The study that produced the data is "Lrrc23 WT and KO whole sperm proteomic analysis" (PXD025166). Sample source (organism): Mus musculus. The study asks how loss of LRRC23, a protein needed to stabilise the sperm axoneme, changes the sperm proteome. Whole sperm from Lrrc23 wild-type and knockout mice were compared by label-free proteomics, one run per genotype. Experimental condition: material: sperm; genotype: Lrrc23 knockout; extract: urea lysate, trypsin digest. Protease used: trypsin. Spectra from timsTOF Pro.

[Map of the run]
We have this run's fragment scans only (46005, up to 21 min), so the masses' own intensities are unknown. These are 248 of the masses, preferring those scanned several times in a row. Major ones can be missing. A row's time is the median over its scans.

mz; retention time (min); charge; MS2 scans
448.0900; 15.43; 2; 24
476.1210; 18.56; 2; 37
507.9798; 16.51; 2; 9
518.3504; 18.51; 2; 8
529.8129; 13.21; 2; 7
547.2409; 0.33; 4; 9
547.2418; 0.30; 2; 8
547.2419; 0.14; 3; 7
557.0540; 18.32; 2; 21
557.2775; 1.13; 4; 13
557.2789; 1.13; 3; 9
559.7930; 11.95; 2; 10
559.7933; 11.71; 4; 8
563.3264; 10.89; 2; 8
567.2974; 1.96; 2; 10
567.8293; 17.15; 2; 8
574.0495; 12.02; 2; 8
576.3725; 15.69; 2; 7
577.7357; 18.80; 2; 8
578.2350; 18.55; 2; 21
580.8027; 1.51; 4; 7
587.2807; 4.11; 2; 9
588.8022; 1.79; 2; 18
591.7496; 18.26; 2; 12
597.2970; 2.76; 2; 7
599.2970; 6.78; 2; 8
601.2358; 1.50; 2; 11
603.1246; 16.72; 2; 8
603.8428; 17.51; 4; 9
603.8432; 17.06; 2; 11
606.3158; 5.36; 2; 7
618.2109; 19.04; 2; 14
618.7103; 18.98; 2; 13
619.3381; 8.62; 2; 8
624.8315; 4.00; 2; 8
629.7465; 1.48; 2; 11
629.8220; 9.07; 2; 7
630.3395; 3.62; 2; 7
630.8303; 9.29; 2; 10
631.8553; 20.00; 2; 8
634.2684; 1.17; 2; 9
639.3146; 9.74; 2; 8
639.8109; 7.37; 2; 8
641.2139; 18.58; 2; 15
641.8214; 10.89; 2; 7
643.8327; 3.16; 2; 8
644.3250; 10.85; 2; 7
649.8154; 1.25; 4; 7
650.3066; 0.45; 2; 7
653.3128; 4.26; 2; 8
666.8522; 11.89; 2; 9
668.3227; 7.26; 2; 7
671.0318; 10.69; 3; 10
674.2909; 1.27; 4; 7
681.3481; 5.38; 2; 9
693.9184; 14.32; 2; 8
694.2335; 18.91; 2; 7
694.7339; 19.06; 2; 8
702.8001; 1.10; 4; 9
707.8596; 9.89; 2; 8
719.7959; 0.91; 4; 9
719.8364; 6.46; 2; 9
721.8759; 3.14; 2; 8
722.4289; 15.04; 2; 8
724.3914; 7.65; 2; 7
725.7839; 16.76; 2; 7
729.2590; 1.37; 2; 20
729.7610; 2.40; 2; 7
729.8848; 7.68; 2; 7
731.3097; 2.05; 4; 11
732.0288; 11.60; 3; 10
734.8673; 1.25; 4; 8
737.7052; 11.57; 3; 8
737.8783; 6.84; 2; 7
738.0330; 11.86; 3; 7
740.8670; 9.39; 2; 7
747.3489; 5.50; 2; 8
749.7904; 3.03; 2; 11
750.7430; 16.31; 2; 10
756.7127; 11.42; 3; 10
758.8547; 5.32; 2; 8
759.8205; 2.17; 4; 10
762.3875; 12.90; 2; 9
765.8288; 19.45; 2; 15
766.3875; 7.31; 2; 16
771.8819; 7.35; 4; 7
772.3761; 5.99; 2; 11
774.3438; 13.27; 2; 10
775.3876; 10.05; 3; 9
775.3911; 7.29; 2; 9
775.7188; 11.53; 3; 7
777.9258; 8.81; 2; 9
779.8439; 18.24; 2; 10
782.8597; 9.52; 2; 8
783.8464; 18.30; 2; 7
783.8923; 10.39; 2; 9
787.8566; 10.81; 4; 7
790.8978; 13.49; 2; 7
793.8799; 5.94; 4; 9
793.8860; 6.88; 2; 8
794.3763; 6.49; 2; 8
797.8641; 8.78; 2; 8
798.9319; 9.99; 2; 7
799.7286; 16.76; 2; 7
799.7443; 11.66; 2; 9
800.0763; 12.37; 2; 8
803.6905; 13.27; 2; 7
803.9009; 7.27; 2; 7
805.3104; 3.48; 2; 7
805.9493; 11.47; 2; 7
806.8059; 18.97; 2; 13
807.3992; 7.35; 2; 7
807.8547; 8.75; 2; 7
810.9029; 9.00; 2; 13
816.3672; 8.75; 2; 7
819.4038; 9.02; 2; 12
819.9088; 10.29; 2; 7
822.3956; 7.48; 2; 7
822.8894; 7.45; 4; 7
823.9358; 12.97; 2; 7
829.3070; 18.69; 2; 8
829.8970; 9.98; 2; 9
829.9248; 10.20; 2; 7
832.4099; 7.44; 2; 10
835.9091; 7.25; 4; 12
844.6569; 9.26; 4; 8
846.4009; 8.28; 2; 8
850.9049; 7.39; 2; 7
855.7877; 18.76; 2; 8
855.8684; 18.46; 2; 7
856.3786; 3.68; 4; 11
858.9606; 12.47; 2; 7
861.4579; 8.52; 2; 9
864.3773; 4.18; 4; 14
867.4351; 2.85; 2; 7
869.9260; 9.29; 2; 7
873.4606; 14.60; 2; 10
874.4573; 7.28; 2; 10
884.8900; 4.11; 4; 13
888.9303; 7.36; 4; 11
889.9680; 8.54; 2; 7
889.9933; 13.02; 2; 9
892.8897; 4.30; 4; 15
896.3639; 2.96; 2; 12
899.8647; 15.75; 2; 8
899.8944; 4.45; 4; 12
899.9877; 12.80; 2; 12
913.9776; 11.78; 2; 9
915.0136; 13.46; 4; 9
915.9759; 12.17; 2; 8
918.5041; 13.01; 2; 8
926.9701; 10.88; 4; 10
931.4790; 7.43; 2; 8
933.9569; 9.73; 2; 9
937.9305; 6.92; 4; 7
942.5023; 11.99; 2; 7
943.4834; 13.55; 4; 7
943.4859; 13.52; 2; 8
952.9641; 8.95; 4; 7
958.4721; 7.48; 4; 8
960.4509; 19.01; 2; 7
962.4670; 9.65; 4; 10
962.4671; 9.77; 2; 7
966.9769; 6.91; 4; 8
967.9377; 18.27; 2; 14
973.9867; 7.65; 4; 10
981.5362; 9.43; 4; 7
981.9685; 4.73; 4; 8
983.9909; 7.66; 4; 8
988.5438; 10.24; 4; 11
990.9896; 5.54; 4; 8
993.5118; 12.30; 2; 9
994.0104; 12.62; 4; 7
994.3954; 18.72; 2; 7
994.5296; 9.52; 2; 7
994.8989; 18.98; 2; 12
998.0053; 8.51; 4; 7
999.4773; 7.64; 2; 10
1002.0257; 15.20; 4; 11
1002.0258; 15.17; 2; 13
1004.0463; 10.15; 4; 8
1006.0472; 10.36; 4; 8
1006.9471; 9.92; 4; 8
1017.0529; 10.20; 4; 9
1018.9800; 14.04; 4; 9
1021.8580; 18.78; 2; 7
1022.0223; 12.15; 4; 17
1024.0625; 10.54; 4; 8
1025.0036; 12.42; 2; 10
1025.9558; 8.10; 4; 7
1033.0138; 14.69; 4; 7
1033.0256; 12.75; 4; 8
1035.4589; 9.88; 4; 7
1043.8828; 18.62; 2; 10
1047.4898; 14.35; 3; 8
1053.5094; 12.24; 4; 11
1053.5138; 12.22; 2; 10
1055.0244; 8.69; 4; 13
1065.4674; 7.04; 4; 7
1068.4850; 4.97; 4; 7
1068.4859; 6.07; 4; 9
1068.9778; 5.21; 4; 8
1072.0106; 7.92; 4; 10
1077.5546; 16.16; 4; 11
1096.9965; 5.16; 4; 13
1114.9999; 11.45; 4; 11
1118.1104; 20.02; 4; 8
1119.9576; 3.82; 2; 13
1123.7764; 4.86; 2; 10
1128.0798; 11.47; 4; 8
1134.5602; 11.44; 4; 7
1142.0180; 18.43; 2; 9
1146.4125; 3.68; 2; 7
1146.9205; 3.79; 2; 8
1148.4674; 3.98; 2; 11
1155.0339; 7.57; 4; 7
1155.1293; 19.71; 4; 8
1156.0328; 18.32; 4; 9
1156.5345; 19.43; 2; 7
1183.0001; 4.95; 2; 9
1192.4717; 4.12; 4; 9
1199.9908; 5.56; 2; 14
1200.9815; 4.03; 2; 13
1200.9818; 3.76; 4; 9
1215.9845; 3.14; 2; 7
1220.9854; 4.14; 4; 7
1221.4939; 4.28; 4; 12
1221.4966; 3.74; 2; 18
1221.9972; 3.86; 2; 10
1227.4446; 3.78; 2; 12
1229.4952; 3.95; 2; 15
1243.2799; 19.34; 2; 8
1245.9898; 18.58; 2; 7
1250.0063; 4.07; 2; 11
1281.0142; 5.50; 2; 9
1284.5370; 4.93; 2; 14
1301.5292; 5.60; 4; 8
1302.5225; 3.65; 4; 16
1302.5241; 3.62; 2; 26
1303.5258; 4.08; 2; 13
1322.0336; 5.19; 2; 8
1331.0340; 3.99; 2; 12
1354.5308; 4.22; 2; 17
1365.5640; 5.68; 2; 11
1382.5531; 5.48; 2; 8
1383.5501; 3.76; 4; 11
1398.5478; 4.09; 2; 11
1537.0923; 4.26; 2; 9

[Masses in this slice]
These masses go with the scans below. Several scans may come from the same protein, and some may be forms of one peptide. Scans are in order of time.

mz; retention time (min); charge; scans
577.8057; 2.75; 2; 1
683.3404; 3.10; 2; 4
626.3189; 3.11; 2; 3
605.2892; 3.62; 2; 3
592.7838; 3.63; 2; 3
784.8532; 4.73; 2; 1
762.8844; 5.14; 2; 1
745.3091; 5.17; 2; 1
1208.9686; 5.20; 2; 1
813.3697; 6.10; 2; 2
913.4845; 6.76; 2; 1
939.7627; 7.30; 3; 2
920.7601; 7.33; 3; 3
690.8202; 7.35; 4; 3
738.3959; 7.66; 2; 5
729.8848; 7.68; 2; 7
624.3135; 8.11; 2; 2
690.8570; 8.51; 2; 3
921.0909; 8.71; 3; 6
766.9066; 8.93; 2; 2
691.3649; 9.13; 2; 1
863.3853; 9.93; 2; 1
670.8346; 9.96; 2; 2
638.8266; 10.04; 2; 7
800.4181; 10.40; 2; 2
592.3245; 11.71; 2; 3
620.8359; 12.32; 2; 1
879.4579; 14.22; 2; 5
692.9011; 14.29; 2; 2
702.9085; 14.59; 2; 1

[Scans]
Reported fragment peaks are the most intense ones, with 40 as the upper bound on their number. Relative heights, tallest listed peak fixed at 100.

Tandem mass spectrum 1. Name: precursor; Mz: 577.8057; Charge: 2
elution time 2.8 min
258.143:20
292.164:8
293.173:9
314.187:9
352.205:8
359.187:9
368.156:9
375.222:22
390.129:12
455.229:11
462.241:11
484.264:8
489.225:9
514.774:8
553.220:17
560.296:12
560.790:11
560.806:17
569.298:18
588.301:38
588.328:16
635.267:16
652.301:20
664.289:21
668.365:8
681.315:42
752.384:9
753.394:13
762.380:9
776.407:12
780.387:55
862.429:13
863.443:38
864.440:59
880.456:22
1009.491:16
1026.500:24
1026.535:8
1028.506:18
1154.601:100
Best candidate: KYSSTNVVEK
Confidence in the match: secure, 99%
Also possible: none close
Marked peaks:
258.143:20 (y2-H2O)
292.164:8 (b2)
293.173:9 (?)
314.187:9 (?)
352.205:8 (?)
359.187:9 (?)
368.156:9 (?)
375.222:22 (y3)
390.129:12 (?)
455.229:11 (?)
462.241:11 (?)
484.264:8 (?)
489.225:9 (?)
514.774:8 (?)
553.220:17 (?)
560.296:12 (?)
560.790:11 (?)
560.806:17 (?)
569.298:18 (p-NH3 2+)
588.301:38 (?)
588.328:16 (y5)
635.267:16 (?)
652.301:20 (?)
664.289:21 (b6-NH3)
668.365:8 (?)
681.315:42 (b6)
752.384:9 (a7)
753.394:13 (?)
762.380:9 (b7-H2O)
776.407:12 (y7)
780.387:55 (b7)
862.429:13 (b8-NH3)
863.443:38 (y8)
864.440:59 (?)
880.456:22 (?)
1009.491:16 (y9-NH3)
1026.500:24 (y9)
1026.535:8 (?)
1028.506:18 (?)
1154.601:100 (p)

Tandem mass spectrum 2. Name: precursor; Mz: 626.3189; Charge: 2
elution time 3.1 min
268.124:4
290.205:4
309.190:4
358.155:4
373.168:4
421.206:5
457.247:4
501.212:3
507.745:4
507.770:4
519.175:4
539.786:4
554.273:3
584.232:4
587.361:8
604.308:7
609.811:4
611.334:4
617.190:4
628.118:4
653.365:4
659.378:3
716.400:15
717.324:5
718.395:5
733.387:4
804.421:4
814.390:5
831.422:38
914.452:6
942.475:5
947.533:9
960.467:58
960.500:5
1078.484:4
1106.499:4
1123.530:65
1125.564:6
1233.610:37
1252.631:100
Best candidate: KYEDEINK[+57.0215]R
Confidence in the match: favoured, 70%
Also possible: none close
Marked peaks:
268.124:4 (?)
290.205:4 (?)
309.190:4 (?)
358.155:4 (internal DEI)
373.168:4 (?)
421.206:5 (b3)
457.247:4 (y3-NH3)
501.212:3 (?)
507.745:4 (?)
507.770:4 (?)
519.175:4 (?)
539.786:4 (?)
554.273:3 (?)
584.232:4 (?)
587.361:8 (y4)
604.308:7 (?)
609.811:4 (?)
611.334:4 (?)
617.190:4 (?)
628.118:4 (?)
653.365:4 (?)
659.378:3 (?)
716.400:15 (y5)
717.324:5 (?)
718.395:5 (?)
733.387:4 (?)
804.421:4 (?)
814.390:5 (?)
831.422:38 (y6)
914.452:6 (?)
942.475:5 (?)
947.533:9 (?)
960.467:58 (y7)
960.500:5 (?)
1078.484:4 (?)
1106.499:4 (y8-NH3)
1123.530:65 (y8)
1125.564:6 (?)
1233.610:37 (?)
1252.631:100 (?)

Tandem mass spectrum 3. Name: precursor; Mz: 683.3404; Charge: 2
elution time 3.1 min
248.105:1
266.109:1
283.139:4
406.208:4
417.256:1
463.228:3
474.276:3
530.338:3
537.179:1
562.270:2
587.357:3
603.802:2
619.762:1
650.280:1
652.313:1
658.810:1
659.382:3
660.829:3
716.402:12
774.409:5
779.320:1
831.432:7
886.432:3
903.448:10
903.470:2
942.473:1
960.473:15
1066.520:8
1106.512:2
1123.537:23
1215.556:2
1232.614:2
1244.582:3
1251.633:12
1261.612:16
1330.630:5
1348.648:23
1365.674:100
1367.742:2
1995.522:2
Best candidate: NKYEDEINK[+57.0215]R
Confidence in the match: uncertain, 60%
Also possible: NKYEDE[+57.0215]INKR (outside chance, 10%)
The site of the modification is ambiguous.
Marked peaks, taking the likeliest candidate:
248.105:1 (?)
266.109:1 (?)
283.139:4 (?)
406.208:4 (b3)
417.256:1 (?)
463.228:3 (?)
474.276:3 (y3)
530.338:3 (?)
537.179:1 (internal YEDE)
562.270:2 (y8 2+)
587.357:3 (y4)
603.802:2 (?)
619.762:1 (?)
650.280:1 (b5)
652.313:1 (?)
658.810:1 (?)
659.382:3 (?)
660.829:3 (?)
716.402:12 (y5)
774.409:5 (?)
779.320:1 (b6)
831.432:7 (y6)
886.432:3 (?)
903.448:10 (?)
903.470:2 (?)
942.473:1 (?)
960.473:15 (y7)
1066.520:8 (?)
1106.512:2 (y8-NH3)
1123.537:23 (y8)
1215.556:2 (?)
1232.614:2 (?)
1244.582:3 (?)
1251.633:12 (y9)
1261.612:16 (?)
1330.630:5 (?)
1348.648:23 (?)
1365.674:100 (p)
1367.742:2 (?)
1995.522:2 (?)

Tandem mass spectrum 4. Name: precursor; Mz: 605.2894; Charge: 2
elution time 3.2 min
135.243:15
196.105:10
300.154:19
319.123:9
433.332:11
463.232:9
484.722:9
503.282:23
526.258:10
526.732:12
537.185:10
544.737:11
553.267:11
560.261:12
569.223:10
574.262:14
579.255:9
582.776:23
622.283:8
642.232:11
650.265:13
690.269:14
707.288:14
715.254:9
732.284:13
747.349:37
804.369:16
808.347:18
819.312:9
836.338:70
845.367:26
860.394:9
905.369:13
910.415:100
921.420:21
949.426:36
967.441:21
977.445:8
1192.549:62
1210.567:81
Best candidate: [+57.0215]-NKYEDEINK
Confidence in the match: uncertain, 55%
Also possible: NK[+57.0215]YEDEINK (outside chance, 5%)
The site of the modification is ambiguous.
Marked peaks, taking the likeliest candidate:
135.243:15 (?)
196.105:10 (?)
300.154:19 (?)
319.123:9 (?)
433.332:11 (?)
463.232:9 (b3)
484.722:9 (?)
503.282:23 (y4)
526.258:10 (?)
526.732:12 (?)
537.185:10 (internal YEDE)
544.737:11 (?)
553.267:11 (?)
560.261:12 (?)
569.223:10 (?)
574.262:14 (b4-H2O)
579.255:9 (?)
582.776:23 (?)
622.283:8 (?)
642.232:11 (?)
650.265:13 (?)
690.269:14 (b5-NH3)
707.288:14 (b5)
715.254:9 (?)
732.284:13 (?)
747.349:37 (y6)
804.369:16 (?)
808.347:18 (a6)
819.312:9 (b6-NH3)
836.338:70 (b6)
845.367:26 (?)
860.394:9 (?)
905.369:13 (?)
910.415:100 (y7)
921.420:21 (?)
949.426:36 (b7)
967.441:21 (?)
977.445:8 (?)
1192.549:62 (?)
1210.567:81 (?)

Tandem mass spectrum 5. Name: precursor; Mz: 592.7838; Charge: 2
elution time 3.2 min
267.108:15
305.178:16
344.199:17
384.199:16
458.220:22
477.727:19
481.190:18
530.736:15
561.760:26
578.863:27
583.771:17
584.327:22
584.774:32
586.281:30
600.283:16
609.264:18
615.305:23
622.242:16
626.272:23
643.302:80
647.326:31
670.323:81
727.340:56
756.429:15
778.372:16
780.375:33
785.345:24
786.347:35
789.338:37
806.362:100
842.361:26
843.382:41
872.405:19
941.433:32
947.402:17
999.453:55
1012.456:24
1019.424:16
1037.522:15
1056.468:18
Best candidate: KDVDGAYM[+57.0215]TK
Confidence in the match: outside chance, 25%
Also possible: KDVD[+57.0215]GAYMTK (outside chance, 15%)
The site of the modification is ambiguous.
Marked peaks, taking the likeliest candidate:
267.108:15 (?)
305.178:16 (?)
344.199:17 (?)
384.199:16 (?)
458.220:22 (b4)
477.727:19 (?)
481.190:18 (?)
530.736:15 (?)
561.760:26 (?)
578.863:27 (?)
583.771:17 (p-H2O 2+)
584.327:22 (?)
584.774:32 (?)
586.281:30 (b6)
600.283:16 (?)
609.264:18 (?)
615.305:23 (?)
622.242:16 (?)
626.272:23 (?)
643.302:80 (?)
647.326:31 (?)
670.323:81 (y5)
727.340:56 (y6)
756.429:15 (?)
778.372:16 (?)
780.375:33 (?)
785.345:24 (?)
786.347:35 (?)
789.338:37 (?)
806.362:100 (?)
842.361:26 (y7)
843.382:41 (?)
872.405:19 (?)
941.433:32 (y8)
947.402:17 (?)
999.453:55 (?)
1012.456:24 (?)
1019.424:16 (?)
1037.522:15 (?)
1056.468:18 (y9)

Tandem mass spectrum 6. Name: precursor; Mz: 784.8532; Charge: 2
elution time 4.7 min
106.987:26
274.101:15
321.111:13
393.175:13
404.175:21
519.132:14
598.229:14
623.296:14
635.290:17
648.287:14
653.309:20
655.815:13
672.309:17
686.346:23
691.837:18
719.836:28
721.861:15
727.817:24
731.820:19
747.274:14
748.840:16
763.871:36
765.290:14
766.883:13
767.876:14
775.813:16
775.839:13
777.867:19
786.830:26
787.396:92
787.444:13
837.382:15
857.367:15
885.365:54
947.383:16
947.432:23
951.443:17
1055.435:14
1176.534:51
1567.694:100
Best candidate: TYQTQC[+57.0215]PSAEEVR
Confidence in the match: probable, 90%
Also possible: none close
Marked peaks:
106.987:26 (?)
274.101:15 (?)
321.111:13 (?)
393.175:13 (b3)
404.175:21 (?)
519.132:14 (?)
598.229:14 (?)
623.296:14 (?)
635.290:17 (?)
648.287:14 (?)
653.309:20 (?)
655.815:13 (?)
672.309:17 (?)
686.346:23 (?)
691.837:18 (?)
719.836:28 (?)
721.861:15 (?)
727.817:24 (?)
731.820:19 (?)
747.274:14 (?)
748.840:16 (?)
763.871:36 (?)
765.290:14 (b6-NH3)
766.883:13 (?)
767.876:14 (?)
775.813:16 (?)
775.839:13 (p-H2O 2+)
777.867:19 (?)
786.830:26 (?)
787.396:92 (y7)
787.444:13 (?)
837.382:15 (?)
857.367:15 (?)
885.365:54 (?)
947.383:16 (?)
947.432:23 (y8)
951.443:17 (?)
1055.435:14 (?)
1176.534:51 (y10)
1567.694:100 (?)

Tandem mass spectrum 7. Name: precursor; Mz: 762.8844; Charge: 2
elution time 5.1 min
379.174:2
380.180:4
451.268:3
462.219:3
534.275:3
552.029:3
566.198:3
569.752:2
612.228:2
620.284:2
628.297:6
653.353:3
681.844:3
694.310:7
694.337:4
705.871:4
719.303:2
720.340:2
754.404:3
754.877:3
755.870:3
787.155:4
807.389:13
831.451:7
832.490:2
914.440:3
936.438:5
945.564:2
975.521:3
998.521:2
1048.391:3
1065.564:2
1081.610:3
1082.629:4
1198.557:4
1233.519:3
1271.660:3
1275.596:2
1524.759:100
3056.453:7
Best candidate: NAEEHLLEAENKK
Confidence in the match: probable, 85%
Also possible: none close
Marked peaks:
379.174:2 (?)
380.180:4 (?)
451.268:3 (?)
462.219:3 (?)
534.275:3 (?)
552.029:3 (?)
566.198:3 (?)
569.752:2 (?)
612.228:2 (?)
620.284:2 (?)
628.297:6 (?)
653.353:3 (?)
681.844:3 (?)
694.310:7 (b6)
694.337:4 (?)
705.871:4 (y12 2+)
719.303:2 (?)
720.340:2 (?)
754.404:3 (?)
754.877:3 (?)
755.870:3 (?)
787.155:4 (?)
807.389:13 (b7)
831.451:7 (y7)
832.490:2 (?)
914.440:3 (?)
936.438:5 (b8)
945.564:2 (?)
975.521:3 (?)
998.521:2 (?)
1048.391:3 (?)
1065.564:2 (?)
1081.610:3 (y9)
1082.629:4 (?)
1198.557:4 (?)
1233.519:3 (b11-NH3)
1271.660:3 (?)
1275.596:2 (?)
1524.759:100 (p)
3056.453:7 (?)

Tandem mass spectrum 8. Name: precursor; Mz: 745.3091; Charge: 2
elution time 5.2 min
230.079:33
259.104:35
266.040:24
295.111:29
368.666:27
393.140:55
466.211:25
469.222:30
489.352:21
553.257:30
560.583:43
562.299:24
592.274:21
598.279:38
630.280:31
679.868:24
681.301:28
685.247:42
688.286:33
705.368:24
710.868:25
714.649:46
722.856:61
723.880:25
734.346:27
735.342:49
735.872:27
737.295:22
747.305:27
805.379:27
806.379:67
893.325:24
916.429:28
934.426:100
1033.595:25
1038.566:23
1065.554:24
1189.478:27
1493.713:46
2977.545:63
Best candidate: [+57.0215]-GDYYEAHQMYR
Confidence in the match: favoured, 80%
Also possible: none close
Marked peaks:
230.079:33 (b2)
259.104:35 (?)
266.040:24 (?)
295.111:29 (?)
368.666:27 (?)
393.140:55 (b3)
466.211:25 (?)
469.222:30 (y3)
489.352:21 (?)
553.257:30 (?)
560.583:43 (?)
562.299:24 (?)
592.274:21 (?)
598.279:38 (?)
630.280:31 (?)
679.868:24 (?)
681.301:28 (?)
685.247:42 (b5)
688.286:33 (y10 2+)
705.368:24 (?)
710.868:25 (?)
714.649:46 (?)
722.856:61 (?)
723.880:25 (?)
734.346:27 (y5)
735.342:49 (?)
735.872:27 (?)
737.295:22 (?)
747.305:27 (?)
805.379:27 (y6)
806.379:67 (?)
893.325:24 (b7)
916.429:28 (?)
934.426:100 (y7)
1033.595:25 (?)
1038.566:23 (?)
1065.554:24 (?)
1189.478:27 (?)
1493.713:46 (?)
2977.545:63 (?)

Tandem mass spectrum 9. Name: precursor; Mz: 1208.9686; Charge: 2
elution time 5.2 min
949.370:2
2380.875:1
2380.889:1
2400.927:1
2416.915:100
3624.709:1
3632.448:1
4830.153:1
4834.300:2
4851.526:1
Best candidate: GSYGSGGSSYGSGGGSYGSGGGGGGHGSY
Confidence in the match: uncertain, 60%
Also possible: none close
Marked peaks:
949.370:2 (y12)
2380.875:1 (?)
2380.889:1 (?)
2400.927:1 (?)
2416.915:100 (p)
3624.709:1 (?)
3632.448:1 (?)
4830.153:1 (?)
4834.300:2 (?)
4851.526:1 (?)

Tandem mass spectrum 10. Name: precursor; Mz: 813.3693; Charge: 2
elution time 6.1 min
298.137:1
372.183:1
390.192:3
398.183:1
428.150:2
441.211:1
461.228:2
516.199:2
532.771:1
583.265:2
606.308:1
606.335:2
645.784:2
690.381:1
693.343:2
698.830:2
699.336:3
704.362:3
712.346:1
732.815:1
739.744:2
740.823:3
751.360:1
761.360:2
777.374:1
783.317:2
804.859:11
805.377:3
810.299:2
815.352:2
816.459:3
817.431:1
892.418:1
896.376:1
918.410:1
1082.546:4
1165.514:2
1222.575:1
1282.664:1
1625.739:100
Best candidate: NDNAEEHLLEAENK
Confidence in the match: probable, 90%
Also possible: none close
Marked peaks:
298.137:1 (?)
372.183:1 (y3-H2O)
390.192:3 (y3)
398.183:1 (?)
428.150:2 (?)
441.211:1 (?)
461.228:2 (y4)
516.199:2 (?)
532.771:1 (y9-H2O 2+)
583.265:2 (b10 2+)
606.308:1 (y10 2+)
606.335:2 (?)
645.784:2 (?)
690.381:1 (?)
693.343:2 (?)
698.830:2 (y12 2+)
699.336:3 (y12 2+ isotope)
704.362:3 (?)
712.346:1 (?)
732.815:1 (?)
739.744:2 (?)
740.823:3 (?)
751.360:1 (?)
761.360:2 (?)
777.374:1 (?)
783.317:2 (?)
804.859:11 (p-NH3 2+)
805.377:3 (?)
810.299:2 (b7)
815.352:2 (?)
816.459:3 (y7)
817.431:1 (?)
892.418:1 (?)
896.376:1 (?)
918.410:1 (?)
1082.546:4 (y9)
1165.514:2 (b10)
1222.575:1 (?)
1282.664:1 (?)
1625.739:100 (p)

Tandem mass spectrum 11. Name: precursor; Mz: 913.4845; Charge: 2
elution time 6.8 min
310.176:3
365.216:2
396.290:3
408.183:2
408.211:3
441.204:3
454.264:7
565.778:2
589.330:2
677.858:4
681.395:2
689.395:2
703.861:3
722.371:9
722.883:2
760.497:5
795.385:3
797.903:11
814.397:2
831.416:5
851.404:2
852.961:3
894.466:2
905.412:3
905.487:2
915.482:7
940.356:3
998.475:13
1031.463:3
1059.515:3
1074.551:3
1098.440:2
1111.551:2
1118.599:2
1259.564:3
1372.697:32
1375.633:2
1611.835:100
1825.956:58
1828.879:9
Best candidate: TLPAAPASANTAATTTAPAK
Confidence in the match: probable, 90%
Also possible: none close
Marked peaks:
310.176:3 (?)
365.216:2 (b4-H2O)
396.290:3 (?)
408.183:2 (?)
408.211:3 (?)
441.204:3 (?)
454.264:7 (b5)
565.778:2 (?)
589.330:2 (?)
677.858:4 (y15-H2O 2+)
681.395:2 (?)
689.395:2 (y7)
703.861:3 (?)
722.371:9 (y16 2+)
722.883:2 (?)
760.497:5 (?)
795.385:3 (?)
797.903:11 (y18-NH3 2+)
814.397:2 (?)
831.416:5 (?)
851.404:2 (?)
852.961:3 (?)
894.466:2 (b10)
905.412:3 (?)
905.487:2 (?)
915.482:7 (y10-NH3)
940.356:3 (?)
998.475:13 (?)
1031.463:3 (?)
1059.515:3 (?)
1074.551:3 (?)
1098.440:2 (?)
1111.551:2 (?)
1118.599:2 (?)
1259.564:3 (?)
1372.697:32 (y15)
1375.633:2 (?)
1611.835:100 (y18)
1825.956:58 (p)
1828.879:9 (?)

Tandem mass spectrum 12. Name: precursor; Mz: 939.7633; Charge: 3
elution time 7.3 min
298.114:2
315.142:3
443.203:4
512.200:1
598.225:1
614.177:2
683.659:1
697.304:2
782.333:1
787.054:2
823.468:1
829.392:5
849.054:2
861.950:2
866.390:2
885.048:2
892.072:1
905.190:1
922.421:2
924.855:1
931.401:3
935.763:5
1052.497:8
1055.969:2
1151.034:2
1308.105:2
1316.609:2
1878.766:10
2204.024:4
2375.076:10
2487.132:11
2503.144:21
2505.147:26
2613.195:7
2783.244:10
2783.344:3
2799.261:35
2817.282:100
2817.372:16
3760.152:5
Best candidate: WQQGNTFTC[+57.0215]SVLHEGLHNHH[+57.0215]TEK
Confidence in the match: outside chance, 10%
Also possible: WQQGNTFTC[+57.0215]SVLHEGLHNH[+57.0215]HTEK (outside chance, 5%); WQQGNTFTC[+57.0215]SVLHEGLH[+57.0215]NHHTEK (outside chance, 5%); WQQGNTFTC[+57.0215]SVLH[+57.0215]EGLHNHHTEK (outside chance, 5%)
The site of the modification is ambiguous.
Marked peaks, taking the likeliest candidate:
298.114:2 (b2-NH3)
315.142:3 (b2)
443.203:4 (b3)
512.200:1 (?)
598.225:1 (?)
614.177:2 (?)
683.659:1 (?)
697.304:2 (b6-H2O)
782.333:1 (?)
787.054:2 (?)
823.468:1 (?)
829.392:5 (?)
849.054:2 (?)
861.950:2 (?)
866.390:2 (?)
885.048:2 (?)
892.072:1 (?)
905.190:1 (?)
922.421:2 (?)
924.855:1 (?)
931.401:3 (?)
935.763:5 (?)
1052.497:8 (?)
1055.969:2 (?)
1151.034:2 (y19-NH3 2+)
1308.105:2 (?)
1316.609:2 (?)
1878.766:10 (?)
2204.024:4 (y18)
2375.076:10 (y20)
2487.132:11 (?)
2503.144:21 (y21)
2505.147:26 (?)
2613.195:7 (y22-H2O)
2783.244:10 (?)
2783.344:3 (?)
2799.261:35 (?)
2817.282:100 (p)
2817.372:16 (?)
3760.152:5 (?)

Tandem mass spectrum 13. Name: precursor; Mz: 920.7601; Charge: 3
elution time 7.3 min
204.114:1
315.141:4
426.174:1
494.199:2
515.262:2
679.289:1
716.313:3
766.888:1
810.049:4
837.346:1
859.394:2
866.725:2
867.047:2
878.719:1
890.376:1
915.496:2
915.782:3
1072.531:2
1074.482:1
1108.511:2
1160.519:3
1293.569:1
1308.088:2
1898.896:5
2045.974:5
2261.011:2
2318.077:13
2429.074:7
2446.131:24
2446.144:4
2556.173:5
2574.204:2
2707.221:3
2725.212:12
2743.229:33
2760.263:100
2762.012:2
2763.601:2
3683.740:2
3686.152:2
Best candidate: WQQGNTFTC[+57.0215]SVLHEGLHNHHTEK
Confidence in the match: probable, 90%
Also possible: none close
Marked peaks:
204.114:1 (?)
315.141:4 (b2)
426.174:1 (b3-NH3)
494.199:2 (?)
515.262:2 (?)
679.289:1 (?)
716.313:3 (?)
766.888:1 (y13-H2O 2+)
810.049:4 (?)
837.346:1 (?)
859.394:2 (?)
866.725:2 (?)
867.047:2 (?)
878.719:1 (?)
890.376:1 (?)
915.496:2 (?)
915.782:3 (?)
1072.531:2 (y9)
1074.482:1 (?)
1108.511:2 (?)
1160.519:3 (?)
1293.569:1 (?)
1308.088:2 (?)
1898.896:5 (y16)
2045.974:5 (y17)
2261.011:2 (?)
2318.077:13 (y20)
2429.074:7 (y21-NH3)
2446.131:24 (y21)
2446.144:4 (?)
2556.173:5 (y22-H2O)
2574.204:2 (y22)
2707.221:3 (?)
2725.212:12 (?)
2743.229:33 (?)
2760.263:100 (p)
2762.012:2 (?)
2763.601:2 (?)
3683.740:2 (?)
3686.152:2 (?)

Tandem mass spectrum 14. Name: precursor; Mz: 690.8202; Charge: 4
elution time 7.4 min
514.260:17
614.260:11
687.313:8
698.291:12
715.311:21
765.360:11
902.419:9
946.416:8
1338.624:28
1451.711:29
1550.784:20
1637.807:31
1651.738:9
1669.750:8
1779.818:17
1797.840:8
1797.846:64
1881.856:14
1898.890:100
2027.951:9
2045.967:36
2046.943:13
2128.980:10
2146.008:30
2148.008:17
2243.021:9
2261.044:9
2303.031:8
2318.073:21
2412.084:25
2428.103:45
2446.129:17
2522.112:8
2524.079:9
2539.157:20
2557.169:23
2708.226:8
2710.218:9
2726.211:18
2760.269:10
Same neutral mass as scan 13, in a different charge state and at about the same time. Shared peaks include that scan's y16, y17, y20 and y21.
Best candidate: WQQGNTFTC[+57.0215]SVLHEGLHNHHTEK
Confidence in the match: secure, 99%
Also possible: none close
Marked peaks:
514.260:17 (y4)
614.260:11 (b5)
687.313:8 (?)
698.291:12 (b6-NH3)
715.311:21 (b6)
765.360:11 (y6)
902.419:9 (y7)
946.416:8 (?)
1338.624:28 (y11)
1451.711:29 (y12)
1550.784:20 (y13)
1637.807:31 (y14)
1651.738:9 (?)
1669.750:8 (?)
1779.818:17 (y15-H2O)
1797.840:8 (?)
1797.846:64 (y15)
1881.856:14 (y16-NH3)
1898.890:100 (y16)
2027.951:9 (y17-H2O)
2045.967:36 (y17)
2046.943:13 (?)
2128.980:10 (y18-H2O)
2146.008:30 (?)
2148.008:17 (?)
2243.021:9 (y19-H2O)
2261.044:9 (y19)
2303.031:8 (?)
2318.073:21 (y20)
2412.084:25 (?)
2428.103:45 (y21-H2O)
2446.129:17 (y21)
2522.112:8 (?)
2524.079:9 (?)
2539.157:20 (?)
2557.169:23 (y22-NH3)
2708.226:8 (?)
2710.218:9 (?)
2726.211:18 (?)
2760.269:10 (p)

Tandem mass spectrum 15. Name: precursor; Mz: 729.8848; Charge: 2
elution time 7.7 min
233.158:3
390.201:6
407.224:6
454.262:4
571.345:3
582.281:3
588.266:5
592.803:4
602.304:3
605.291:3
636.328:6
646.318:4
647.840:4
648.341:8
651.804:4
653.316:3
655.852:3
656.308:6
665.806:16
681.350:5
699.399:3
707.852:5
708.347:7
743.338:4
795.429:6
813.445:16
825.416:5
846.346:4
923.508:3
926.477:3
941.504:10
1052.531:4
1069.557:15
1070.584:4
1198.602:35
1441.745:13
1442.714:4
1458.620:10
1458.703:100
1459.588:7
Best candidate: FLEQQNQVLQ[-17.0265]TK
Confidence in the match: favoured, 65%
Also possible: none close
Marked peaks:
233.158:3 (?)
390.201:6 (b3)
407.224:6 (y7 2+)
454.262:4 (y4-H2O)
571.345:3 (y5)
582.281:3 (?)
588.266:5 (?)
592.803:4 (?)
602.304:3 (?)
605.291:3 (?)
636.328:6 (?)
646.318:4 (b5)
647.840:4 (y11-NH3 2+)
648.341:8 (?)
651.804:4 (?)
653.316:3 (?)
655.852:3 (?)
656.308:6 (?)
665.806:16 (?)
681.350:5 (?)
699.399:3 (y6)
707.852:5 (?)
708.347:7 (?)
743.338:4 (b6-NH3)
795.429:6 (y7-H2O)
813.445:16 (y7)
825.416:5 (?)
846.346:4 (?)
923.508:3 (?)
926.477:3 (?)
941.504:10 (y8)
1052.531:4 (y9-NH3)
1069.557:15 (y9)
1070.584:4 (?)
1198.602:35 (y10)
1441.745:13 (?)
1442.714:4 (?)
1458.620:10 (?)
1458.703:100 (?)
1459.588:7 (?)

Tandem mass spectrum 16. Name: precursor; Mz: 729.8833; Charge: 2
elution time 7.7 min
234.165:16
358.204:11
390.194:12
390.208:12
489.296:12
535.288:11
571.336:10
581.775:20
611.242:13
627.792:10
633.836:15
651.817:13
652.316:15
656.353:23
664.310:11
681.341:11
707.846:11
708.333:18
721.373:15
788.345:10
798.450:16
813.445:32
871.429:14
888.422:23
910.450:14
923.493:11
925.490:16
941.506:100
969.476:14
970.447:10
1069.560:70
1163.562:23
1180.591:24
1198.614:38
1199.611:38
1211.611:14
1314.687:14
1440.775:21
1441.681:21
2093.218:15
Best candidate: FLEQQNQVLQ[-17.0265]TK
Confidence in the match: outside chance, 25%
Also possible: FLEQQN[-17.0265]QVLQTK (outside chance, 15%); FLEQQNQ[-17.0265]VLQTK (outside chance, 10%)
The site of the modification is ambiguous.
Marked peaks, taking the likeliest candidate:
234.165:16 (?)
358.204:11 (?)
390.194:12 (?)
390.208:12 (b3)
489.296:12 (?)
535.288:11 (y9 2+)
571.336:10 (y5)
581.775:20 (?)
611.242:13 (?)
627.792:10 (?)
633.836:15 (?)
651.817:13 (?)
652.316:15 (?)
656.353:23 (y11 2+)
664.310:11 (?)
681.341:11 (?)
707.846:11 (?)
708.333:18 (?)
721.373:15 (p-NH3 2+)
788.345:10 (?)
798.450:16 (?)
813.445:32 (y7)
871.429:14 (?)
888.422:23 (b7)
910.450:14 (?)
923.493:11 (y8-H2O)
925.490:16 (?)
941.506:100 (y8)
969.476:14 (b8-H2O)
970.447:10 (b8-NH3)
1069.560:70 (y9)
1163.562:23 (?)
1180.591:24 (y10-H2O)
1198.614:38 (y10)
1199.611:38 (y10 isotope)
1211.611:14 (b10)
1314.687:14 (?)
1440.775:21 (?)
1441.681:21 (?)
2093.218:15 (?)

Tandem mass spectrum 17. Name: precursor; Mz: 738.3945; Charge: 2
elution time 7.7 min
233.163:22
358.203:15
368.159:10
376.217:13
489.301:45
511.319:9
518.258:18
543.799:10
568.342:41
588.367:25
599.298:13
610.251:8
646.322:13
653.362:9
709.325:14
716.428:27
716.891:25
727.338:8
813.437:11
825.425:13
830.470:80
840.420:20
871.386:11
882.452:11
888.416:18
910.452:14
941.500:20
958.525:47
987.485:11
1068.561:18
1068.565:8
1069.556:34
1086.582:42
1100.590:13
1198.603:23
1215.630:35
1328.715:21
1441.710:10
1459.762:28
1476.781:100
Best candidate: FLEQQNQVLQTK
Confidence in the match: secure, 99%
Also possible: none close
Marked peaks:
233.163:22 (a2)
358.203:15 (y3-H2O)
368.159:10 (?)
376.217:13 (y3)
489.301:45 (y4)
511.319:9 (?)
518.258:18 (b4)
543.799:10 (y9 2+)
568.342:41 (?)
588.367:25 (y5)
599.298:13 (?)
610.251:8 (?)
646.322:13 (b5)
653.362:9 (?)
709.325:14 (?)
716.428:27 (y6)
716.891:25 (?)
727.338:8 (?)
813.437:11 (y7-NH3)
825.425:13 (?)
830.470:80 (y7)
840.420:20 (?)
871.386:11 (b7-NH3)
882.452:11 (?)
888.416:18 (b7)
910.452:14 (?)
941.500:20 (y8-NH3)
958.525:47 (y8)
987.485:11 (b8)
1068.561:18 (?)
1068.565:8 (y9-H2O)
1069.556:34 (y9-NH3)
1086.582:42 (y9)
1100.590:13 (?)
1198.603:23 (y10-NH3)
1215.630:35 (y10)
1328.715:21 (y11)
1441.710:10 (?)
1459.762:28 (?)
1476.781:100 (?)

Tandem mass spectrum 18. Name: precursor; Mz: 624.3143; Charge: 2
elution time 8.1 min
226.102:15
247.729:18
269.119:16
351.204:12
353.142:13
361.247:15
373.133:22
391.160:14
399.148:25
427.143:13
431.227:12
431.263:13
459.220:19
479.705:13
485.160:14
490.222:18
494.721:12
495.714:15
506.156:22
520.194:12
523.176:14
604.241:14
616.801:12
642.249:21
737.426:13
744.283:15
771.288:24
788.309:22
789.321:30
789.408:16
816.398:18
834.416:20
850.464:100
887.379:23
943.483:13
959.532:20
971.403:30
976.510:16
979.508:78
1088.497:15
Best candidate: unknown

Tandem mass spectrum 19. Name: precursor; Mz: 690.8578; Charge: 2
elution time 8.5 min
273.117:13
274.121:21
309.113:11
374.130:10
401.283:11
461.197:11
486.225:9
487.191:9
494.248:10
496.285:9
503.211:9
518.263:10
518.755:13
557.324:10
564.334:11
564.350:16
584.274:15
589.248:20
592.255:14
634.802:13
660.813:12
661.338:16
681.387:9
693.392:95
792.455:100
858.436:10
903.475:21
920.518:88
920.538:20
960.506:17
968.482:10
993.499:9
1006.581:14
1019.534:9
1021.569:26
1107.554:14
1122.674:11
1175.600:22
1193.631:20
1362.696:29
Best candidate: STGNTQVEYIIR
Confidence in the match: secure, 99%
Also possible: none close
Marked peaks:
273.117:13 (internal TGN)
274.121:21 (?)
309.113:11 (?)
374.130:10 (?)
401.283:11 (y3)
461.197:11 (b5)
486.225:9 (?)
487.191:9 (?)
494.248:10 (?)
496.285:9 (?)
503.211:9 (?)
518.263:10 (?)
518.755:13 (?)
557.324:10 (?)
564.334:11 (?)
564.350:16 (y4)
584.274:15 (?)
589.248:20 (b6)
592.255:14 (?)
634.802:13 (?)
660.813:12 (?)
661.338:16 (?)
681.387:9 (?)
693.392:95 (y5)
792.455:100 (y6)
858.436:10 (?)
903.475:21 (?)
920.518:88 (y7)
920.538:20 (?)
960.506:17 (?)
968.482:10 (?)
993.499:9 (?)
1006.581:14 (?)
1019.534:9 (?)
1021.569:26 (y8)
1107.554:14 (?)
1122.674:11 (?)
1175.600:22 (y10-NH3)
1193.631:20 (?)
1362.696:29 (?)

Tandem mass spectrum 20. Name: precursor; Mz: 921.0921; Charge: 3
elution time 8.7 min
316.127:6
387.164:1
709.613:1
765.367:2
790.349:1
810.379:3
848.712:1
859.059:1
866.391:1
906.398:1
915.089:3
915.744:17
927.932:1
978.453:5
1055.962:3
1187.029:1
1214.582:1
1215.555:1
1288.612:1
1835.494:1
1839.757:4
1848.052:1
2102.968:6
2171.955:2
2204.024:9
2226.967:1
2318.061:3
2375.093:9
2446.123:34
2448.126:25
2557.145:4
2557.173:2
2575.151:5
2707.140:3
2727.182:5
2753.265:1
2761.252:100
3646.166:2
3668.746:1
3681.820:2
Best candidate: WQ[+0.9840]QGNTFTC[+57.0215]SVLHEGLHNHHTEK
Confidence in the match: outside chance, 30%
Also possible: WQQGNTFTC[+57.0215]SVLHEGLHNHHTEK picked at isotope +1 (outside chance, 25%)
A deamidated peptide is hard to tell from a heavier isotope of the unmodified one.
Marked peaks, taking the likeliest candidate:
316.127:6 (b2)
387.164:1 (?)
709.613:1 (?)
765.367:2 (y6)
790.349:1 (?)
810.379:3 (?)
848.712:1 (?)
859.059:1 (y22 3+)
866.391:1 (?)
906.398:1 (?)
915.089:3 (p-H2O 3+)
915.744:17 (?)
927.932:1 (?)
978.453:5 (?)
1055.962:3 (b18 2+)
1187.029:1 (?)
1214.582:1 (?)
1215.555:1 (?)
1288.612:1 (?)
1835.494:1 (?)
1839.757:4 (?)
1848.052:1 (?)
2102.968:6 (?)
2171.955:2 (?)
2204.024:9 (?)
2226.967:1 (?)
2318.061:3 (y20)
2375.093:9 (?)
2446.123:34 (y21)
2448.126:25 (?)
2557.145:4 (?)
2557.173:2 (y22-H2O)
2575.151:5 (y22)
2707.140:3 (?)
2727.182:5 (?)
2753.265:1 (?)
2761.252:100 (p)
3646.166:2 (?)
3668.746:1 (?)
3681.820:2 (?)

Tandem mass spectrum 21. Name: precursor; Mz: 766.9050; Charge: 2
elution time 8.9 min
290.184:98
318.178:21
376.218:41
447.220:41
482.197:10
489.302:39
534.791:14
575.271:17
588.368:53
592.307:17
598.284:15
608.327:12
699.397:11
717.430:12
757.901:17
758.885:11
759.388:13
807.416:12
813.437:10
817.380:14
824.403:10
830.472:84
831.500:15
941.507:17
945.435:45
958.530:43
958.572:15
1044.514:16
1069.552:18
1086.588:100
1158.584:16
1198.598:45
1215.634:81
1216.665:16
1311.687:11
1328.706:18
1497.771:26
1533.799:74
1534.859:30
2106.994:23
Compared with scan 17, this peptide measures about 57.02 Da heavier. Shared peaks include scan 17's y3, y4, y5, y7, y8, y9, y10 and y11. Shifted by that mass: scan 17's b7 to 945.435, b8 to 1044.514.
Best candidate: [+57.0215]-FLEQQNQVLQTK
Confidence in the match: probable, 90%
Also possible: none close
Marked peaks:
290.184:98 (a2)
318.178:21 (b2)
376.218:41 (y3)
447.220:41 (b3)
482.197:10 (?)
489.302:39 (y4)
534.791:14 (y9-H2O 2+)
575.271:17 (?)
588.368:53 (y5)
592.307:17 (?)
598.284:15 (?)
608.327:12 (y10 2+)
699.397:11 (y6-NH3)
717.430:12 (?)
757.901:17 (p-H2O 2+)
758.885:11 (?)
759.388:13 (?)
807.416:12 (?)
813.437:10 (y7-NH3)
817.380:14 (b6)
824.403:10 (?)
830.472:84 (y7)
831.500:15 (?)
941.507:17 (y8-NH3)
945.435:45 (b7)
958.530:43 (y8)
958.572:15 (?)
1044.514:16 (b8)
1069.552:18 (y9-NH3)
1086.588:100 (y9)
1158.584:16 (?)
1198.598:45 (y10-NH3)
1215.634:81 (y10)
1216.665:16 (?)
1311.687:11 (y11-NH3)
1328.706:18 (y11)
1497.771:26 (?)
1533.799:74 (?)
1534.859:30 (?)
2106.994:23 (?)

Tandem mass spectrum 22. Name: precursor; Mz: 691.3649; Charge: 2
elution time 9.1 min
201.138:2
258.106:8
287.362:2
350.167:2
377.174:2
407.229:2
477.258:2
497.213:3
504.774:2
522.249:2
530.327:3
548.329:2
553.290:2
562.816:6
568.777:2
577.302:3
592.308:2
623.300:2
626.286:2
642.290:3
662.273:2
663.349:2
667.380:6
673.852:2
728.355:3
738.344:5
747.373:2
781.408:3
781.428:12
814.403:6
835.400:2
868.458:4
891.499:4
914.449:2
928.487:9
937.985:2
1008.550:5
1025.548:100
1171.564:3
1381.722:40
Best candidate: AGEVPFNHEILR
Confidence in the match: secure, 99%
Also possible: none close
Marked peaks:
201.138:2 (?)
258.106:8 (b3)
287.362:2 (?)
350.167:2 (?)
377.174:2 (?)
407.229:2 (?)
477.258:2 (?)
497.213:3 (?)
504.774:2 (y8-NH3 2+)
522.249:2 (?)
530.327:3 (y4)
548.329:2 (?)
553.290:2 (?)
562.816:6 (y9 2+)
568.777:2 (?)
577.302:3 (?)
592.308:2 (?)
623.300:2 (?)
626.286:2 (?)
642.290:3 (?)
662.273:2 (?)
663.349:2 (?)
667.380:6 (y5)
673.852:2 (?)
728.355:3 (?)
738.344:5 (?)
747.373:2 (?)
781.408:3 (?)
781.428:12 (y6)
814.403:6 (?)
835.400:2 (?)
868.458:4 (?)
891.499:4 (?)
914.449:2 (?)
928.487:9 (y7)
937.985:2 (?)
1008.550:5 (?)
1025.548:100 (y8)
1171.564:3 (?)
1381.722:40 (p)

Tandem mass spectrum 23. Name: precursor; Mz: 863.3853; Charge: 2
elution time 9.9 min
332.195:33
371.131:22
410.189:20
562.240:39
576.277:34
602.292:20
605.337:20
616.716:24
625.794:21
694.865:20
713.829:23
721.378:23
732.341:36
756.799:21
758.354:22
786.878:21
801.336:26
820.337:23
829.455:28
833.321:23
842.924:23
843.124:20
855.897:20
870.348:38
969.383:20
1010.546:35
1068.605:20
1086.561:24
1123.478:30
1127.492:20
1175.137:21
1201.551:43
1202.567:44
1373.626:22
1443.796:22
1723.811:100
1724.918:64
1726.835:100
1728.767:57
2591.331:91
Best candidate: TLWSDPGVQEC[+57.0215]YDR
Confidence in the match: uncertain, 45%
Also possible: none close
Marked peaks:
332.195:33 (?)
371.131:22 (?)
410.189:20 (?)
562.240:39 (y9 2+)
576.277:34 (?)
602.292:20 (?)
605.337:20 (?)
616.716:24 (?)
625.794:21 (?)
694.865:20 (?)
713.829:23 (?)
721.378:23 (?)
732.341:36 (?)
756.799:21 (?)
758.354:22 (?)
786.878:21 (?)
801.336:26 (?)
820.337:23 (?)
829.455:28 (?)
833.321:23 (?)
842.924:23 (?)
843.124:20 (?)
855.897:20 (?)
870.348:38 (y6)
969.383:20 (?)
1010.546:35 (?)
1068.605:20 (?)
1086.561:24 (?)
1123.478:30 (y9)
1127.492:20 (?)
1175.137:21 (?)
1201.551:43 (?)
1202.567:44 (?)
1373.626:22 (?)
1443.796:22 (?)
1723.811:100 (?)
1724.918:64 (?)
1726.835:100 (?)
1728.767:57 (?)
2591.331:91 (?)

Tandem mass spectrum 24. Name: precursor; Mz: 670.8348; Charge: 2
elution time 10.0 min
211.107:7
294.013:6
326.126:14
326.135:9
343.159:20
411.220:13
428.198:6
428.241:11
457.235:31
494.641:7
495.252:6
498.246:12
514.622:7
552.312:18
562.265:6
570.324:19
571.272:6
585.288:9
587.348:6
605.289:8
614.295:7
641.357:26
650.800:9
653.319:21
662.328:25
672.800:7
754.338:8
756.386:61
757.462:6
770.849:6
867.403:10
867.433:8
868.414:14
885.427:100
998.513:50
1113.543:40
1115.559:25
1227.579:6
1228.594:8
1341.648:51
Best candidate: no reliable match

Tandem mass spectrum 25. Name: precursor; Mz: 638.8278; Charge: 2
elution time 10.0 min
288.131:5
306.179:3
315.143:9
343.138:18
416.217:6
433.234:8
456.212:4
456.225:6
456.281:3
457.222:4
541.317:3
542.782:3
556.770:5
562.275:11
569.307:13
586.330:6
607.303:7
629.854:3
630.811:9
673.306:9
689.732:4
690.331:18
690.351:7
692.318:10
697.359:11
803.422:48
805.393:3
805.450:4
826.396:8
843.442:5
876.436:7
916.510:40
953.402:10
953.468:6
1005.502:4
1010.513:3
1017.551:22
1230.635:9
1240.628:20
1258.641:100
Best candidate: C[+57.0215]LSLLNSKDGGI
Confidence in the match: favoured, 70%
Also possible: none close
Marked peaks:
288.131:5 (?)
306.179:3 (?)
315.143:9 (?)
343.138:18 (b3-H2O)
416.217:6 (?)
433.234:8 (?)
456.212:4 (?)
456.225:6 (b4-H2O)
456.281:3 (?)
457.222:4 (?)
541.317:3 (?)
542.782:3 (?)
556.770:5 (?)
562.275:11 (?)
569.307:13 (b5-H2O)
586.330:6 (?)
607.303:7 (?)
629.854:3 (?)
630.811:9 (?)
673.306:9 (y7-NH3)
689.732:4 (?)
690.331:18 (?)
690.351:7 (y7)
692.318:10 (?)
697.359:11 (?)
803.422:48 (y8)
805.393:3 (?)
805.450:4 (?)
826.396:8 (?)
843.442:5 (?)
876.436:7 (?)
916.510:40 (b8)
953.402:10 (?)
953.468:6 (?)
1005.502:4 (?)
1010.513:3 (?)
1017.551:22 (?)
1230.635:9 (?)
1240.628:20 (?)
1258.641:100 (?)

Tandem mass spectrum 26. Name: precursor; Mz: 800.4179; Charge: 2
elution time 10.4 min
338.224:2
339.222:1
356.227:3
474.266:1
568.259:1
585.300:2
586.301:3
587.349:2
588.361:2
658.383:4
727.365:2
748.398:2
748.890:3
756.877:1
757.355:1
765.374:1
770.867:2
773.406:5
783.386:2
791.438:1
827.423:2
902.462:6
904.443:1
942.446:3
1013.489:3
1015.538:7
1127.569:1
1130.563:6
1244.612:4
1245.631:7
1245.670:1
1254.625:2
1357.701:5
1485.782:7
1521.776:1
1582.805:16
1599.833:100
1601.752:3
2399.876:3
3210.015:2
Best candidate: NKLNDLEDALQQAK
Confidence in the match: secure, 99%
Also possible: none close
Marked peaks:
338.224:2 (?)
339.222:1 (?)
356.227:3 (b3)
474.266:1 (y4)
568.259:1 (?)
585.300:2 (b5)
586.301:3 (?)
587.349:2 (y5)
588.361:2 (?)
658.383:4 (y6)
727.365:2 (b13 2+)
748.398:2 (?)
748.890:3 (?)
756.877:1 (?)
757.355:1 (?)
765.374:1 (?)
770.867:2 (?)
773.406:5 (y7)
783.386:2 (?)
791.438:1 (?)
827.423:2 (b7)
902.462:6 (y8)
904.443:1 (?)
942.446:3 (b8)
1013.489:3 (b9)
1015.538:7 (y9)
1127.569:1 (?)
1130.563:6 (y10)
1244.612:4 (y11)
1245.631:7 (?)
1245.670:1 (?)
1254.625:2 (b11)
1357.701:5 (y12)
1485.782:7 (y13)
1521.776:1 (?)
1582.805:16 (?)
1599.833:100 (p)
1601.752:3 (?)
2399.876:3 (?)
3210.015:2 (?)

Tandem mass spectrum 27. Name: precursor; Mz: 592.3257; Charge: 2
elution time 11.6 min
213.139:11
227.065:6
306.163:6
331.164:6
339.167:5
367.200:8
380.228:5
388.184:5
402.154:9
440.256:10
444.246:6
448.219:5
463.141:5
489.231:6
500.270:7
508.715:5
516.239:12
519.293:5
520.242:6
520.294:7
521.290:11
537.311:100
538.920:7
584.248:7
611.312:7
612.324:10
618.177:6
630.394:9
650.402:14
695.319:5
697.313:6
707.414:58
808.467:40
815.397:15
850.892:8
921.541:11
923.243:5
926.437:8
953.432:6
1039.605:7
Best candidate: FDLTGIPPAPR
Confidence in the match: secure, 99%
Also possible: none close
Marked peaks:
213.139:11 (?)
227.065:6 (?)
306.163:6 (?)
331.164:6 (?)
339.167:5 (?)
367.200:8 (?)
380.228:5 (?)
388.184:5 (?)
402.154:9 (?)
440.256:10 (y4)
444.246:6 (?)
448.219:5 (?)
463.141:5 (?)
489.231:6 (?)
500.270:7 (?)
508.715:5 (?)
516.239:12 (b5-H2O)
519.293:5 (?)
520.242:6 (?)
520.294:7 (y5-NH3)
521.290:11 (?)
537.311:100 (y5)
538.920:7 (?)
584.248:7 (?)
611.312:7 (?)
612.324:10 (?)
618.177:6 (?)
630.394:9 (?)
650.402:14 (y6)
695.319:5 (?)
697.313:6 (?)
707.414:58 (y7)
808.467:40 (y8)
815.397:15 (?)
850.892:8 (?)
921.541:11 (y9)
923.243:5 (?)
926.437:8 (?)
953.432:6 (?)
1039.605:7 (?)

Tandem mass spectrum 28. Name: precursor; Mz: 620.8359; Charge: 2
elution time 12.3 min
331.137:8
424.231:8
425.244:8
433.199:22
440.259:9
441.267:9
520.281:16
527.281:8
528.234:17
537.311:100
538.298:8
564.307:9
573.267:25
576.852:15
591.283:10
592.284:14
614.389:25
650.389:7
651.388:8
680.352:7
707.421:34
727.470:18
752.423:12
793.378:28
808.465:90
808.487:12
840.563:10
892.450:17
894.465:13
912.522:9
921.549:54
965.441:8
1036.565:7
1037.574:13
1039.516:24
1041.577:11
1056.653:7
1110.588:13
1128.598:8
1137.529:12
Relative to scan 27, this peptide measures about 57.02 Da heavier. Recurring here: that scan's y4, y5, y6, y7, y8 and y9.
Best candidate: [+57.0215]-FDLTGIPPAPR
Confidence in the match: probable, 85%
Also possible: none close
Marked peaks:
331.137:8 (?)
424.231:8 (?)
425.244:8 (?)
433.199:22 (?)
440.259:9 (y4)
441.267:9 (?)
520.281:16 (y5-NH3)
527.281:8 (?)
528.234:17 (?)
537.311:100 (y5)
538.298:8 (?)
564.307:9 (?)
573.267:25 (b5-H2O)
576.852:15 (?)
591.283:10 (b5)
592.284:14 (?)
614.389:25 (?)
650.389:7 (y6)
651.388:8 (?)
680.352:7 (?)
707.421:34 (y7)
727.470:18 (?)
752.423:12 (?)
793.378:28 (?)
808.465:90 (y8)
808.487:12 (?)
840.563:10 (?)
892.450:17 (?)
894.465:13 (?)
912.522:9 (?)
921.549:54 (y9)
965.441:8 (?)
1036.565:7 (y10)
1037.574:13 (?)
1039.516:24 (?)
1041.577:11 (?)
1056.653:7 (?)
1110.588:13 (?)
1128.598:8 (?)
1137.529:12 (?)

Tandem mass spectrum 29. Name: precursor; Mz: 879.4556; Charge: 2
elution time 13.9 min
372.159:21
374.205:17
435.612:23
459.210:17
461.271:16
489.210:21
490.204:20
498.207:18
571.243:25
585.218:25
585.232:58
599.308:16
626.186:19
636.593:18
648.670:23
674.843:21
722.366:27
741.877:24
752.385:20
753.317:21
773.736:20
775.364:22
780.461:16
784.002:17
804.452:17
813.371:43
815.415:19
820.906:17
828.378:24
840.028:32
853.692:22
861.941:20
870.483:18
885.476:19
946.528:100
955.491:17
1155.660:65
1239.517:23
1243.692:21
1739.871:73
Best candidate: [+57.0215]-AQDGSSPLSLQDLIEK
Confidence in the match: outside chance, 35%
Also possible: none close
Marked peaks:
372.159:21 (?)
374.205:17 (?)
435.612:23 (?)
459.210:17 (?)
461.271:16 (?)
489.210:21 (?)
490.204:20 (?)
498.207:18 (?)
571.243:25 (?)
585.218:25 (?)
585.232:58 (b6-H2O)
599.308:16 (?)
626.186:19 (?)
636.593:18 (?)
648.670:23 (?)
674.843:21 (?)
722.366:27 (?)
741.877:24 (?)
752.385:20 (?)
753.317:21 (?)
773.736:20 (?)
775.364:22 (?)
780.461:16 (?)
784.002:17 (?)
804.452:17 (?)
813.371:43 (b8)
815.415:19 (y15 2+)
820.906:17 (?)
828.378:24 (?)
840.028:32 (?)
853.692:22 (?)
861.941:20 (?)
870.483:18 (?)
885.476:19 (?)
946.528:100 (?)
955.491:17 (?)
1155.660:65 (y10)
1239.517:23 (?)
1243.692:21 (?)
1739.871:73 (?)

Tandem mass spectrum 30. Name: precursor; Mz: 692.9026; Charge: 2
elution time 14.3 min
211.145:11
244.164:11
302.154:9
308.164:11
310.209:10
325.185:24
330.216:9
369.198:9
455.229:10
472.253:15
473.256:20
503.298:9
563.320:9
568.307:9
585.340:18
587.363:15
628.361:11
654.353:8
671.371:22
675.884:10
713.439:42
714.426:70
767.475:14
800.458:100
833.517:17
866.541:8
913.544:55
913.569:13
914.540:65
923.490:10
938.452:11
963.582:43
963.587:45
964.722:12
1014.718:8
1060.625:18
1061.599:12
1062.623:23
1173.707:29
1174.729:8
Best candidate: NPLFLSPIITNR
Confidence in the match: secure, 99%
Also possible: none close
Marked peaks:
211.145:11 (internal PL)
244.164:11 (?)
302.154:9 (?)
308.164:11 (b3-NH3)
310.209:10 (?)
325.185:24 (b3)
330.216:9 (?)
369.198:9 (?)
455.229:10 (b4-NH3)
472.253:15 (b4)
473.256:20 (?)
503.298:9 (y4)
563.320:9 (?)
568.307:9 (b5-NH3)
585.340:18 (b5)
587.363:15 (y10 2+)
628.361:11 (?)
654.353:8 (b6-H2O)
671.371:22 (?)
675.884:10 (?)
713.439:42 (y6)
714.426:70 (?)
767.475:14 (?)
800.458:100 (y7)
833.517:17 (?)
866.541:8 (?)
913.544:55 (y8)
913.569:13 (?)
914.540:65 (?)
923.490:10 (?)
938.452:11 (?)
963.582:43 (?)
963.587:45 (?)
964.722:12 (?)
1014.718:8 (?)
1060.625:18 (y9)
1061.599:12 (?)
1062.623:23 (?)
1173.707:29 (y10)
1174.729:8 (?)

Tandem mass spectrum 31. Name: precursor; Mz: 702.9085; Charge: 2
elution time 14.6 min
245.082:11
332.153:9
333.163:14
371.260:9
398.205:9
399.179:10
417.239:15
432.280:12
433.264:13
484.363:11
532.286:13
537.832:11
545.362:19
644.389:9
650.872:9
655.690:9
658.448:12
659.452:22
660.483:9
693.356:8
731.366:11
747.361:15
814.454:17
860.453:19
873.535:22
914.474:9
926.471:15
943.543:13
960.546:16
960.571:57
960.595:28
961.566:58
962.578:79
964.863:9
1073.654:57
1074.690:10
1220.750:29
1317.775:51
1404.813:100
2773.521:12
Best candidate: SPFISNTIITALK
Confidence in the match: secure, 99%
Also possible: none close
Marked peaks:
245.082:11 (?)
332.153:9 (?)
333.163:14 (?)
371.260:9 (?)
398.205:9 (?)
399.179:10 (?)
417.239:15 (?)
432.280:12 (y4)
433.264:13 (?)
484.363:11 (?)
532.286:13 (?)
537.832:11 (?)
545.362:19 (y5)
644.389:9 (?)
650.872:9 (y12-NH3 2+)
655.690:9 (?)
658.448:12 (y6)
659.452:22 (?)
660.483:9 (?)
693.356:8 (?)
731.366:11 (?)
747.361:15 (b7)
814.454:17 (?)
860.453:19 (b8)
873.535:22 (y8)
914.474:9 (?)
926.471:15 (?)
943.543:13 (y9-NH3)
960.546:16 (?)
960.571:57 (y9)
960.595:28 (?)
961.566:58 (y9 isotope)
962.578:79 (?)
964.863:9 (?)
1073.654:57 (y10)
1074.690:10 (?)
1220.750:29 (?)
1317.775:51 (y12)
1404.813:100 (p)
2773.521:12 (?)

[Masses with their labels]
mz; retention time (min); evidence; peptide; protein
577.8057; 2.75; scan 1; KYSSTNVVEK; Bcap29
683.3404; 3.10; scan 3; NKYEDEINK[+57.0215]R (uncertain); KRT1 of Homo sapiens (or a close relative), a contaminant, if the peptide is right
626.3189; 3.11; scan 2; KYEDEINK[+57.0215]R (uncertain); KRT1 of Homo sapiens (or a close relative), a contaminant, if the peptide is right
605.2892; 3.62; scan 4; [+57.0215]-NKYEDEINK (uncertain); KRT1 of Homo sapiens (or a close relative), a contaminant, if the peptide is right
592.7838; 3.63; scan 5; KDVDGAYM[+57.0215]TK (only a guess); KRT1 of Homo sapiens (or a close relative), a contaminant, if the peptide is right
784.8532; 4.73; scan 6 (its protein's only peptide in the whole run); TYQTQC[+57.0215]PSAEEVR; Dnah1 (rests on one peptide)
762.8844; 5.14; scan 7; NAEEHLLEAENKK; Bcap29
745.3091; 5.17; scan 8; [+57.0215]-GDYYEAHQMYR (uncertain); Get4, if the peptide is right
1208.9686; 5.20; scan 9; GSYGSGGSSYGSGGGSYGSGGGGGGHGSY (uncertain); KRT1 of Homo sapiens (or a close relative), a contaminant, if the peptide is right
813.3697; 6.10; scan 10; NDNAEEHLLEAENK; Bcap29
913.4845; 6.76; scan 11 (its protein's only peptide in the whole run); TLPAAPASANTAATTTAPAK; Phactr4 (rests on one peptide)
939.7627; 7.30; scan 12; WQQGNTFTC[+57.0215]SVLHEGLHNHH[+57.0215]TEK (only a guess); -
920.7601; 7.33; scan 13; WQQGNTFTC[+57.0215]SVLHEGLHNHHTEK; -
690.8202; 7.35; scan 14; WQQGNTFTC[+57.0215]SVLHEGLHNHHTEK; -
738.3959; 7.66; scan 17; FLEQQNQVLQTK; KRT1 of Homo sapiens (or a close relative), a contaminant
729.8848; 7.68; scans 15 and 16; FLEQQNQVLQ[-17.0265]TK (uncertain); KRT1 of Homo sapiens (or a close relative), a contaminant, if the peptide is right
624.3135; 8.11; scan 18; not assigned; -
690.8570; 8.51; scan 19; STGNTQVEYIIR; Ift56
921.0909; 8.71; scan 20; WQ[+0.9840]QGNTFTC[+57.0215]SVLHEGLHNHHTEK (only a guess); -
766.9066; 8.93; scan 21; [+57.0215]-FLEQQNQVLQTK; KRT1 of Homo sapiens (or a close relative), a contaminant
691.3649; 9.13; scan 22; AGEVPFNHEILR; Cops6
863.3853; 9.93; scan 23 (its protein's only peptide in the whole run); TLWSDPGVQEC[+57.0215]YDR (only a guess); Gna11, if the peptide is right (rests on one peptide)
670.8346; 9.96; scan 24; not assigned; -
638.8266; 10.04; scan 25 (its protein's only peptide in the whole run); C[+57.0215]LSLLNSKDGGI (uncertain); Ttc12, if the peptide is right (rests on one peptide)
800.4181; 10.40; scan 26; NKLNDLEDALQQAK; KRT1 of Homo sapiens (or a close relative), a contaminant
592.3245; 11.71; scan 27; FDLTGIPPAPR; Hspa5 (or a close relative)
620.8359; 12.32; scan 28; [+57.0215]-FDLTGIPPAPR; Hspa5 (or a close relative)
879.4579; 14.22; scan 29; [+57.0215]-AQDGSSPLSLQDLIEK (only a guess); Sec31a, if the peptide is right
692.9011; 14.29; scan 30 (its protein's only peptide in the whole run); NPLFLSPIITNR; Adam6b (rests on one peptide)
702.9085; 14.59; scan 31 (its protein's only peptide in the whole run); SPFISNTIITALK; Hsd3b6 (rests on one peptide)

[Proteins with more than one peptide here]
- Scans 1, 7 and 10: 3 peptides of B-cell receptor-associated protein 29 (Bcap29, Q61334). These scans cover residues 72-81 and 164-178 of its 240 residues.
- Scans 17, 21 and 26: 2 peptides of Keratin, type II cytoskeletal 1 (KRT1, P04264, Homo sapiens), a common contaminant. These scans cover residues 200-211 and 442-455 of its 644 residues. 1 of the peptides could also come from a close relative. Scans 2, 3, 4, 5, 9, 15 and 16 may belong here too.